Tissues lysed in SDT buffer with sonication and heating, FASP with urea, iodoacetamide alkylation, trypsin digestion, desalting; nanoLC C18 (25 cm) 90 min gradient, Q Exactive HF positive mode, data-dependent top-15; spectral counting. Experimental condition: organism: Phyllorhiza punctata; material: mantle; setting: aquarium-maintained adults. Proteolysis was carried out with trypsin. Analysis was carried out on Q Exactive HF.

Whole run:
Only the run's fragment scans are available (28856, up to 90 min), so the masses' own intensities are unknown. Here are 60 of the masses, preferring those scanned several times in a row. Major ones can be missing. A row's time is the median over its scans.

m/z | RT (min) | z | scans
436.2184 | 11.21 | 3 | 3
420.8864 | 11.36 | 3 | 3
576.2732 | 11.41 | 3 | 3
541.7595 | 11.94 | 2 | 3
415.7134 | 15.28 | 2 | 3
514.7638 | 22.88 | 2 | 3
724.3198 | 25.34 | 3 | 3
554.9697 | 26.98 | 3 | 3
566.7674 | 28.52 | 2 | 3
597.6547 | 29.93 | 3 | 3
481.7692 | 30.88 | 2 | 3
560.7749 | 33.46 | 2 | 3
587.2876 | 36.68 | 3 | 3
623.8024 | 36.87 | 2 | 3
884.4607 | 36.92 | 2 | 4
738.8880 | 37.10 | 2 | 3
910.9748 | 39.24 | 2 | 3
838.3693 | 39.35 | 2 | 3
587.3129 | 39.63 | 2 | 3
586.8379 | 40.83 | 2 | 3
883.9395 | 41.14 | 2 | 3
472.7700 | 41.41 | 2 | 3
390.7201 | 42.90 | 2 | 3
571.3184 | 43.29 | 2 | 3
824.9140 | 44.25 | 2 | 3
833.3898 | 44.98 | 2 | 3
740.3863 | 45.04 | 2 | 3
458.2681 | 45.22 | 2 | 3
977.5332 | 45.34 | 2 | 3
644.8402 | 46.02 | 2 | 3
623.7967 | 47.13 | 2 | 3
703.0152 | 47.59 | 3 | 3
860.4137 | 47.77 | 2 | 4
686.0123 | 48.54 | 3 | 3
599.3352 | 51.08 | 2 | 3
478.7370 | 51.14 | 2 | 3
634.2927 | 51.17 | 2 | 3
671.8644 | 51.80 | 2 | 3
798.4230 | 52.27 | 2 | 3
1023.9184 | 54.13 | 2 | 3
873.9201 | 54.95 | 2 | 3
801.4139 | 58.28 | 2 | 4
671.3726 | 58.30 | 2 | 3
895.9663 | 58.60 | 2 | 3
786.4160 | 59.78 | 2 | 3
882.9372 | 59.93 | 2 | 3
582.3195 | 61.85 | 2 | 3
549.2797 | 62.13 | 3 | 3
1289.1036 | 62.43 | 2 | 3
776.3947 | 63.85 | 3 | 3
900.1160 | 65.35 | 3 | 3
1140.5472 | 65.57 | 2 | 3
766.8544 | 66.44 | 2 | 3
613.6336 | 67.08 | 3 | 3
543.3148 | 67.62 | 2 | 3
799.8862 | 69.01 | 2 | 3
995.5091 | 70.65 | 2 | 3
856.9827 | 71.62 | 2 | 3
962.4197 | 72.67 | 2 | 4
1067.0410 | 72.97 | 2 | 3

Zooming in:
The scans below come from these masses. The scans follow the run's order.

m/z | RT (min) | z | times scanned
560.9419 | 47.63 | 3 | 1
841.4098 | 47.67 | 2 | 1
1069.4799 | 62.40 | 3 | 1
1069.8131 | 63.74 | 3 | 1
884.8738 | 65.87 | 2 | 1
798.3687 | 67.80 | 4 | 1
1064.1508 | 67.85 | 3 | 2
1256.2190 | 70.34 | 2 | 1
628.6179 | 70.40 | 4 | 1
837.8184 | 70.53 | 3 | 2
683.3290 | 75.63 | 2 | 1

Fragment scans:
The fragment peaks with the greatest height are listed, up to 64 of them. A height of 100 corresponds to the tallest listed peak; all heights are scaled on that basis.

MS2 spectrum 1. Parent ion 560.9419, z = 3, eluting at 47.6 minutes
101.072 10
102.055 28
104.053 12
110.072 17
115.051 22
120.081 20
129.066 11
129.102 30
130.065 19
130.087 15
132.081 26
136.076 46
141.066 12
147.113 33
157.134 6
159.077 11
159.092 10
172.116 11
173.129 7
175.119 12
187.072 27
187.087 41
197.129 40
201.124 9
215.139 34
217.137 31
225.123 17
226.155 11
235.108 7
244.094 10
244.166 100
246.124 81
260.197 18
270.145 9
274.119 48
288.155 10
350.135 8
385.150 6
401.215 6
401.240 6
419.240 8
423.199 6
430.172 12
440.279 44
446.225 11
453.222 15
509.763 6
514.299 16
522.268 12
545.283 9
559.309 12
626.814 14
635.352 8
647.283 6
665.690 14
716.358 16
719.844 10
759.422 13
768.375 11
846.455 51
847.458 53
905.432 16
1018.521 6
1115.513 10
First choice: ELGEYALHEYTEVK
Reliability: 99%
Assigned peaks: {"a1": 102.055, "imm(H)": 110.072, "y1-H2O": 129.102, "y1-NH3": 130.087, "imm(Y)": 136.076, "y1": 147.113, "a2": 215.139, "b2-H2O": 225.123, "GEY internal": 350.135, "HEY internal": 430.172, "y7^2+": 453.222, "y8^2+": 509.763, "y9^2+": 545.283, "y10^2+": 626.814, "y12^2+": 719.844, "y6": 768.375, "y7": 905.432, "y8": 1018.521}

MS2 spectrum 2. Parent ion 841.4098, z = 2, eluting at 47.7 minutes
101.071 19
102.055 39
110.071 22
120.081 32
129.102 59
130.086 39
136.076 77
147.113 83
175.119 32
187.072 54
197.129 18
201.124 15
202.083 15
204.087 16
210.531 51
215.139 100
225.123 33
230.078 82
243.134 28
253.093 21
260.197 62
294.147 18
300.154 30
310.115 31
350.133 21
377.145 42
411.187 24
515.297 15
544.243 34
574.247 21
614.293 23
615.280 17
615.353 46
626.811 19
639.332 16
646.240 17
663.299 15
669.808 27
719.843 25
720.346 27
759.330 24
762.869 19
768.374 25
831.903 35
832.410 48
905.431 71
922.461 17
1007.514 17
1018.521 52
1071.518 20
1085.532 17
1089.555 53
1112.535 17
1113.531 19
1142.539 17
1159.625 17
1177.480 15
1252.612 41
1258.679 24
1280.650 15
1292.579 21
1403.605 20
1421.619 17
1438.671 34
First choice: ELGEYALHEYTEVK via the M+1 peak
Reliability: 99%
Assigned peaks: {"a1": 102.055, "imm(H)": 110.071, "y1-H2O": 129.102, "y1-NH3": 130.086, "imm(Y)": 136.076, "y1": 147.113, "GE internal": 187.072, "a2": 215.139, "b2-H2O": 225.123, "b2": 243.134, "b3": 300.154, "GEY internal": 350.133, "b4-H2O": 411.187, "b5-H2O": 574.247, "y10^2+": 626.811, "y5": 639.332, "b6": 663.299, "y12^2+": 719.843, "y12^2+ iso1": 720.346, "y6": 768.374, "parent-H2O^2+": 831.903, "parent-H2O^2+ iso1": 832.410, "y7": 905.431, "y8": 1018.521, "y9": 1089.555, "y10": 1252.612, "y12": 1438.671}

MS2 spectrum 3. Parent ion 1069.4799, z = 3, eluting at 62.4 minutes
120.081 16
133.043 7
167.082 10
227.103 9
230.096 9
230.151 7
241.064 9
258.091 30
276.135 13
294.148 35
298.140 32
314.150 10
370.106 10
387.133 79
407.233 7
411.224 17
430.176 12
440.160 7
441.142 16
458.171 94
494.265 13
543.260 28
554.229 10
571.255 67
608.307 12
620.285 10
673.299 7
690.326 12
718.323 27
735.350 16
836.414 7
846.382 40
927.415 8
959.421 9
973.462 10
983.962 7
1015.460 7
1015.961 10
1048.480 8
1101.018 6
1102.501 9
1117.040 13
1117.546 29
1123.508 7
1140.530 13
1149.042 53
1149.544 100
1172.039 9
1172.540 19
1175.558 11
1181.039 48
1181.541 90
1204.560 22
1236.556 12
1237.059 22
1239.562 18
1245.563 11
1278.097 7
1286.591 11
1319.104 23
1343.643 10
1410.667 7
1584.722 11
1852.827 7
First choice: C[+57.0215]PESLFQPSFLGMESTGVHETTYNSIM[+15.9949]K
Reliability: 90%
Assigned peaks: {"imm(F)": 120.081, "a1": 133.043, "a2": 230.096, "y2-CH4SO": 230.151, "b2": 258.091, "y2": 294.148, "b3": 387.133, "y3": 407.233, "y4": 494.265, "y5": 608.307, "y10^2+": 620.285, "b8": 959.421, "y8": 973.462, "y9": 1102.501, "y22^2+": 1237.059, "y10": 1239.562, "y25^2+": 1410.667}

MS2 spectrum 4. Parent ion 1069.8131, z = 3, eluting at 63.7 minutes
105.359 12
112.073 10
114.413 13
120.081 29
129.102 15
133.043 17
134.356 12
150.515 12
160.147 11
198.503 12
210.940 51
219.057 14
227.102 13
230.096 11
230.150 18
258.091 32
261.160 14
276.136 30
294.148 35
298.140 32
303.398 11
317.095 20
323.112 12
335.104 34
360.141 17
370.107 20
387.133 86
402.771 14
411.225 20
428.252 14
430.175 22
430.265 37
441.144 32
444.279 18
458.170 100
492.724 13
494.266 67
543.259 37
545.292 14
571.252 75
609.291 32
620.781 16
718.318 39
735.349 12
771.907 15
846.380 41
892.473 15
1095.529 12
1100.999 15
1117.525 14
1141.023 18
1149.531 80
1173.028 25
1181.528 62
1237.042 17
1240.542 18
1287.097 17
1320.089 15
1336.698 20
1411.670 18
Against scan 3, the neutral mass is about 1.00 Da heavier. Shared peaks include that scan's b2, b3, y2 and y4. Moved by the same mass, divided by the ion's charge: that scan's y5 to 609.291, y10 to 1240.542, y10^2+ to 620.781.
First choice: C[+57.0215]PESLFQPSFLGMESTGVHETTYN[+0.9840]SIM[+15.9949]K
Reliability: 60%
Assigned peaks: {"imm(F)": 120.081, "y1-H2O": 129.102, "a1": 133.043, "a2": 230.096, "y2-CH4SO": 230.150, "b2": 258.091, "y2-H2O": 276.136, "y2": 294.148, "b3": 387.133, "y4-CH4SO": 430.265, "y4": 494.266, "y5-CH4SO": 545.292, "y5": 609.291, "y10^2+": 620.781, "y10": 1240.542}

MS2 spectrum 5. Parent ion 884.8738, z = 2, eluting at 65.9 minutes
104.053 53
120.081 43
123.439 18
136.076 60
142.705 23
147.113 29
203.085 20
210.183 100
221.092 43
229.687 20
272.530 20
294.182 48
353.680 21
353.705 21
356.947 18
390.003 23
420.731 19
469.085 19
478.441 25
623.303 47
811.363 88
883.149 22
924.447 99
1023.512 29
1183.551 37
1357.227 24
First choice: YGMSM[+15.9949]C[+57.0215]VLGMAEEFK
Reliability: 80%
Close rivals: YGM[+15.9949]SMC[+57.0215]VLGMAEEFK 20%
The site of the modification is ambiguous.
Assigned peaks, taking the likeliest candidate: {"imm(M)": 104.053, "imm(F)": 120.081, "imm(Y)": 136.076, "y1": 147.113, "b2-H2O": 203.085, "b2": 221.092, "y2": 294.182, "y5": 623.303, "y7": 811.363, "y8": 924.447, "y9": 1023.512, "y10": 1183.551}

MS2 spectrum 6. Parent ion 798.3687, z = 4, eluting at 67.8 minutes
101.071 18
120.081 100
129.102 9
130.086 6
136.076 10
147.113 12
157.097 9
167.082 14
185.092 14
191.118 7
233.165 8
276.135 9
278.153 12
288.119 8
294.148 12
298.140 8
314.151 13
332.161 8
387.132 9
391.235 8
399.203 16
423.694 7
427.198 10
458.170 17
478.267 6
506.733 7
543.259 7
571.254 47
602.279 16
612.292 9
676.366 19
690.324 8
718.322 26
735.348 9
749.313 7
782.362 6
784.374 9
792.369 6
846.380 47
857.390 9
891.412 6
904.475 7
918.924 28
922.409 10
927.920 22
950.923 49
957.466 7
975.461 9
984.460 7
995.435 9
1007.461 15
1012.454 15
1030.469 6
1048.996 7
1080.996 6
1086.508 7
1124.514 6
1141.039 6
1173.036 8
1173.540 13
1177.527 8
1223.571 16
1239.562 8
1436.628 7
Against scan 3, the neutral mass is about 15.97 Da lighter. The peaks in common include scan 3's b3. Moved by the same mass, divided by the ion's charge: scan 3's y9 to 1086.508, y10 to 1223.571, y10^2+ to 612.292.
First choice: C[+57.0215]PESLFQPSFLGMESTGVHETTYNSIMK
Reliability: 90%
Assigned peaks: {"imm(Q)": 101.071, "imm(F)": 120.081, "y1-H2O": 129.102, "y1-NH3": 130.086, "imm(Y)": 136.076, "y1": 147.113, "y2": 278.153, "PSF-H2O internal": 314.151, "PSF internal": 332.161, "b3": 387.132, "y3": 391.235, "y4": 478.267, "y10^2+": 612.292, "y12^2+": 690.324, "y14^2+": 784.374, "y8": 957.466, "y9": 1086.508, "y10": 1223.571}

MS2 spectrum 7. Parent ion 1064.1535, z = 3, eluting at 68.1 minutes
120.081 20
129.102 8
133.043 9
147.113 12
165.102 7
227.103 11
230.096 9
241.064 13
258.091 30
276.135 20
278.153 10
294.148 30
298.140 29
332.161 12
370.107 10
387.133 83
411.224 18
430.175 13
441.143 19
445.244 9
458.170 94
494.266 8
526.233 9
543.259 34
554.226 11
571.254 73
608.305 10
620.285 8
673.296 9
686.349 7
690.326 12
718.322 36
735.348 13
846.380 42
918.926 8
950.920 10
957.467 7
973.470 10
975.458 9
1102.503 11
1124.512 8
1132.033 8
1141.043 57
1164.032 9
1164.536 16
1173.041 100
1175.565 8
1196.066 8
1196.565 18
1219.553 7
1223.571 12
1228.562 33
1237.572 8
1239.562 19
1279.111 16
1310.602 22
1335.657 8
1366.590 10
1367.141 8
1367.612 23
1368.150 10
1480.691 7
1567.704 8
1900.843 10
The same neutral mass as scan 6, at another charge and at about the same time. The peaks in common include that scan's b3, y1, y2, y8, y10 and y12^2+.
First choice: C[+57.0215]PESLFQPSFLGMESTGVHETTYNSIMK
Reliability: 90%
Assigned peaks: {"imm(F)": 120.081, "y1-H2O": 129.102, "a1": 133.043, "y1": 147.113, "a2": 230.096, "b2": 258.091, "y2": 278.153, "b3": 387.133, "y12^2+": 690.326, "y8": 957.467, "y10": 1223.571}

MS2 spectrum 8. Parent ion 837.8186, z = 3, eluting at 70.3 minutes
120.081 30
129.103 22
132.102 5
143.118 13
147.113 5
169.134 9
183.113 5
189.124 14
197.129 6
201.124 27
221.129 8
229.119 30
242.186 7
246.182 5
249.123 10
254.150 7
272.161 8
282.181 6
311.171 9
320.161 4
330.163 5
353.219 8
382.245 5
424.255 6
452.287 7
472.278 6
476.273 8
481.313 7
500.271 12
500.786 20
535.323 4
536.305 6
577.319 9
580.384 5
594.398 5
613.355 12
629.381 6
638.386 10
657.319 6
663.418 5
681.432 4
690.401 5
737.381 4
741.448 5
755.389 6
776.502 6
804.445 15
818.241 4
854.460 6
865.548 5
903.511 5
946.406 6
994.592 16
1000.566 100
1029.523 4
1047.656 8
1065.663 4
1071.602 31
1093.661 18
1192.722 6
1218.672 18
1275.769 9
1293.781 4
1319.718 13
First choice: VETGILKPGVVVTFAPVNLTTEVK
Reliability: 99%
Assigned peaks: {"imm(F)": 120.081, "y1-H2O": 129.103, "y1": 147.113, "PV-CO internal": 169.134, "PV internal": 197.129, "a2": 201.124, "TF-CO internal": 221.129, "b2": 229.119, "LK internal": 242.186, "y2": 246.182, "TF internal": 249.123, "PGV internal": 254.150, "TGI internal": 272.161, "PVN internal": 311.171, "TFA internal": 320.161, "b3": 330.163, "PGVV internal": 353.219, "KPGV internal": 382.245, "PVNL internal": 424.255, "PGVVV internal": 452.287, "a5": 472.278, "y4": 476.273, "b5": 500.271, "y9^2+": 500.786, "y10^2+": 536.305, "y5": 577.319, "b6": 613.355, "b13-H2O^2+": 638.386, "y6": 690.401, "b7": 741.448, "y7": 804.445, "y8": 903.511, "b10": 994.592, "y9": 1000.566, "a11": 1065.663, "y10": 1071.602, "b11": 1093.661, "b12": 1192.722, "y11": 1218.672, "b13-H2O": 1275.769, "b13": 1293.781, "y12": 1319.718}

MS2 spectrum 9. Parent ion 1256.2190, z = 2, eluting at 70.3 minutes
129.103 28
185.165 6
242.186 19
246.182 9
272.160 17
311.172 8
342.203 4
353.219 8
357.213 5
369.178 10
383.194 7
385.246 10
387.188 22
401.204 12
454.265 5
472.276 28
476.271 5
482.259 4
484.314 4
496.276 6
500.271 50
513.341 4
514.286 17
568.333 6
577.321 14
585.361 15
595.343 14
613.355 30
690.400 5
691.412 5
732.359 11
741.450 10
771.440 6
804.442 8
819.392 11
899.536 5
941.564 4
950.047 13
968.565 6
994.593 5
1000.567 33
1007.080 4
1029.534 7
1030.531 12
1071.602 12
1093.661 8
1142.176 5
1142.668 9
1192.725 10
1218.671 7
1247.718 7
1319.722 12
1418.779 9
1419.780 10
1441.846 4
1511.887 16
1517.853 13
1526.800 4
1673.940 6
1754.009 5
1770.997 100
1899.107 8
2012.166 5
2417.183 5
The same neutral mass as scan 8, in a different charge state and at about the same time. Recurring here: scan 8's y4, y5, y6, y7, y9, y10, y11 and y12.
First choice: VETGILKPGVVVTFAPVNLTTEVK
Reliability: 99%
Assigned peaks: {"y1-H2O": 129.103, "LK internal": 242.186, "y2": 246.182, "TGI internal": 272.160, "PVN internal": 311.172, "PGVV internal": 353.219, "y3-H2O": 357.213, "b4-H2O": 369.178, "TGIL internal": 385.246, "b4": 387.188, "ETGI internal": 401.204, "a5": 472.276, "y4": 476.271, "b5-H2O": 482.259, "b5": 500.271, "y5": 577.321, "a6": 585.361, "b6-H2O": 595.343, "b6": 613.355, "y6": 690.400, "b7": 741.450, "y7": 804.442, "y18^2+": 950.047, "b10": 994.593, "y9": 1000.567, "y10": 1071.602, "b11": 1093.661, "y22^2+": 1142.176, "y22^2+ iso1": 1142.668, "b12": 1192.725, "y11": 1218.671, "parent-NH3^2+": 1247.718, "y12": 1319.722, "y13": 1418.779, "y13 iso1": 1419.780, "b15": 1511.887, "y14": 1517.853, "y16": 1673.940, "y17": 1770.997, "y18": 1899.107, "y19": 2012.166}

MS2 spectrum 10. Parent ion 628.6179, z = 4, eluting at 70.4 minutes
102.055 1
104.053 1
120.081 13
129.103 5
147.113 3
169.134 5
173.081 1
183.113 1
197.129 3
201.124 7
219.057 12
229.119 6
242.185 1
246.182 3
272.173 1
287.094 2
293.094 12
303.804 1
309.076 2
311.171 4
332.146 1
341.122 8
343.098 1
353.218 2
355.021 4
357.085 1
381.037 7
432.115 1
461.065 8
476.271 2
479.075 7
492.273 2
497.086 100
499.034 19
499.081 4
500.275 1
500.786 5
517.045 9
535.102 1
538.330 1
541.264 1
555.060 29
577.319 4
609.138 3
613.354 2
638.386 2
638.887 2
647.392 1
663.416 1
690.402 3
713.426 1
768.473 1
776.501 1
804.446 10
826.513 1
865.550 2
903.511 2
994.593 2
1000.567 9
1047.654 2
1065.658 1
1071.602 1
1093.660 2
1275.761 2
Same neutral mass as scan 8, in a different charge state and at about the same time. The peaks in common include that scan's y4, y5, y6, y7, y8, y9, y9^2+ and y10.
First choice: VETGILKPGVVVTFAPVNLTTEVK
Reliability: 99%
Assigned peaks: {"imm(E)": 102.055, "imm(F)": 120.081, "y1-H2O": 129.103, "y1": 147.113, "a2": 201.124, "b2": 229.119, "y2": 246.182, "PVN internal": 311.171, "TTE internal": 332.146, "PGVV internal": 353.218, "y4": 476.271, "y9-NH3^2+": 492.273, "b5": 500.275, "y9^2+": 500.786, "b11-H2O^2+": 538.330, "y5": 577.319, "b6": 613.354, "b13-H2O^2+": 638.386, "b13-H2O^2+ iso1": 638.887, "b13^2+": 647.392, "y6": 690.402, "y7": 804.446, "y8": 903.511, "b10": 994.593, "y9": 1000.567, "y10": 1071.602, "b11": 1093.660, "b13-H2O": 1275.761}

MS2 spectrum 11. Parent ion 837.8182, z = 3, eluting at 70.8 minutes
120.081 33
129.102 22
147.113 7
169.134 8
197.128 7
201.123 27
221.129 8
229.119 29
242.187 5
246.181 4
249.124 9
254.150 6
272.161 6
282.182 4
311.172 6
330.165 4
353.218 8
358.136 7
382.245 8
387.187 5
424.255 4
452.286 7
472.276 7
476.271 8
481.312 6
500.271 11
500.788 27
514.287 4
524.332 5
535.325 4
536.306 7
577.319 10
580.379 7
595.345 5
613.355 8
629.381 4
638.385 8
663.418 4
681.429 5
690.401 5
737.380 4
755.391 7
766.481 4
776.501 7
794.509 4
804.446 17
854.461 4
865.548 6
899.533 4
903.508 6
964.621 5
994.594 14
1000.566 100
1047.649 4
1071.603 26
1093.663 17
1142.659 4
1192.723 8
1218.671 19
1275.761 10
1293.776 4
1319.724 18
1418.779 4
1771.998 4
Same precursor as scan 8. Recurring here: scan 8's y7, y8, y9, y9^2+, y10, y10^2+, y11 and y12.
First choice: VETGILKPGVVVTFAPVNLTTEVK
Reliability: 99%
Assigned peaks: {"imm(F)": 120.081, "y1-H2O": 129.102, "y1": 147.113, "PV-CO internal": 169.134, "PV internal": 197.128, "a2": 201.123, "TF-CO internal": 221.129, "b2": 229.119, "LK internal": 242.187, "y2": 246.181, "TF internal": 249.124, "PGV internal": 254.150, "TGI internal": 272.161, "PVN internal": 311.172, "b3": 330.165, "PGVV internal": 353.218, "KPGV internal": 382.245, "b4": 387.187, "PVNL internal": 424.255, "PGVVV internal": 452.286, "a5": 472.276, "y4": 476.271, "b5": 500.271, "y9^2+": 500.788, "y10^2+": 536.306, "y5": 577.319, "b6-H2O": 595.345, "b6": 613.355, "b13-H2O^2+": 638.385, "y6": 690.401, "y7": 804.446, "y8": 903.508, "b10": 994.594, "y9": 1000.566, "y10": 1071.603, "b11": 1093.663, "b12": 1192.723, "y11": 1218.671, "b13-H2O": 1275.761, "b13": 1293.776, "y12": 1319.724, "y13": 1418.779}

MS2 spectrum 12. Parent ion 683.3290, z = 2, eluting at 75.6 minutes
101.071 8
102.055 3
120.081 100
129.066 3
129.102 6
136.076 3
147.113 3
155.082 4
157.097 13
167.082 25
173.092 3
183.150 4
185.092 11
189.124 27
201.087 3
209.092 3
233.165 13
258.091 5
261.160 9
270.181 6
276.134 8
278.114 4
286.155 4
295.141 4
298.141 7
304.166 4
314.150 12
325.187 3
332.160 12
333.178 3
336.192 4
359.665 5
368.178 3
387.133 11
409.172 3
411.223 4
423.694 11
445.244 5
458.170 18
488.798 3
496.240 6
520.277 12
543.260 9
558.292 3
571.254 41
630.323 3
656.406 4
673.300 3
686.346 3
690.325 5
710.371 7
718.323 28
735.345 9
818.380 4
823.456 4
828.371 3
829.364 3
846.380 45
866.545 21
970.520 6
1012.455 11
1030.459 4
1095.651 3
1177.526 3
First choice: C[+57.0215]PEALFQPSFLG
Reliability: 45%
Close rivals: C[+57.0215]PEAIFQPSFLG 45%; C[+57.0215]PEALFQPSFIG 10%
Mass alone cannot separate the I and L versions.
Assigned peaks, taking the likeliest candidate: {"imm(Q)": 101.071, "imm(E)": 102.055, "imm(F)": 120.081, "PS-CO internal": 157.097, "PS-H2O internal": 167.082, "EA-CO internal": 173.092, "PS internal": 185.092, "y2": 189.124, "EA internal": 201.087, "LF-CO internal": 233.165, "b2": 258.091, "LF internal": 261.160, "FQ internal": 276.134, "PEA internal": 298.141, "PSF-H2O internal": 314.150, "PSF internal": 332.160, "y3": 336.192, "b3": 387.133, "PEAL internal": 411.223, "PSFL internal": 445.244, "b4": 458.170, "y5": 520.277, "a5": 543.260, "PEALF internal": 558.292, "b5": 571.254, "y6-H2O": 630.323, "PEALFQ internal": 686.346, "a6": 690.325, "b6": 718.323, "a7": 818.380, "b7-H2O": 828.371, "b7": 846.380, "b9-H2O": 1012.455, "b9": 1030.459, "b10": 1177.526}

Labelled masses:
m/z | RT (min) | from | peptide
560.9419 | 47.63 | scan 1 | ELGEYALHEYTEVK
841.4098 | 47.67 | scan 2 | ELGEYALHEYTEVK via the M+1 peak
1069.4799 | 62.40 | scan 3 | C[+57.0215]PESLFQPSFLGMESTGVHETTYNSIM[+15.9949]K
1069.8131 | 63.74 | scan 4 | C[+57.0215]PESLFQPSFLGMESTGVHETTYN[+0.9840]SIM[+15.9949]K (uncertain)
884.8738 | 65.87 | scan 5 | YGMSM[+15.9949]C[+57.0215]VLGMAEEFK (site uncertain)
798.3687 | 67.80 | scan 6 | C[+57.0215]PESLFQPSFLGMESTGVHETTYNSIMK
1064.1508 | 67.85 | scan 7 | C[+57.0215]PESLFQPSFLGMESTGVHETTYNSIMK
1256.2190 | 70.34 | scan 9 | VETGILKPGVVVTFAPVNLTTEVK
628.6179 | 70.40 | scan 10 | VETGILKPGVVVTFAPVNLTTEVK
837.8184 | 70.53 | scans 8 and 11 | VETGILKPGVVVTFAPVNLTTEVK
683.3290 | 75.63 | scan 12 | C[+57.0215]PEALFQPSFLG (I or L uncertain)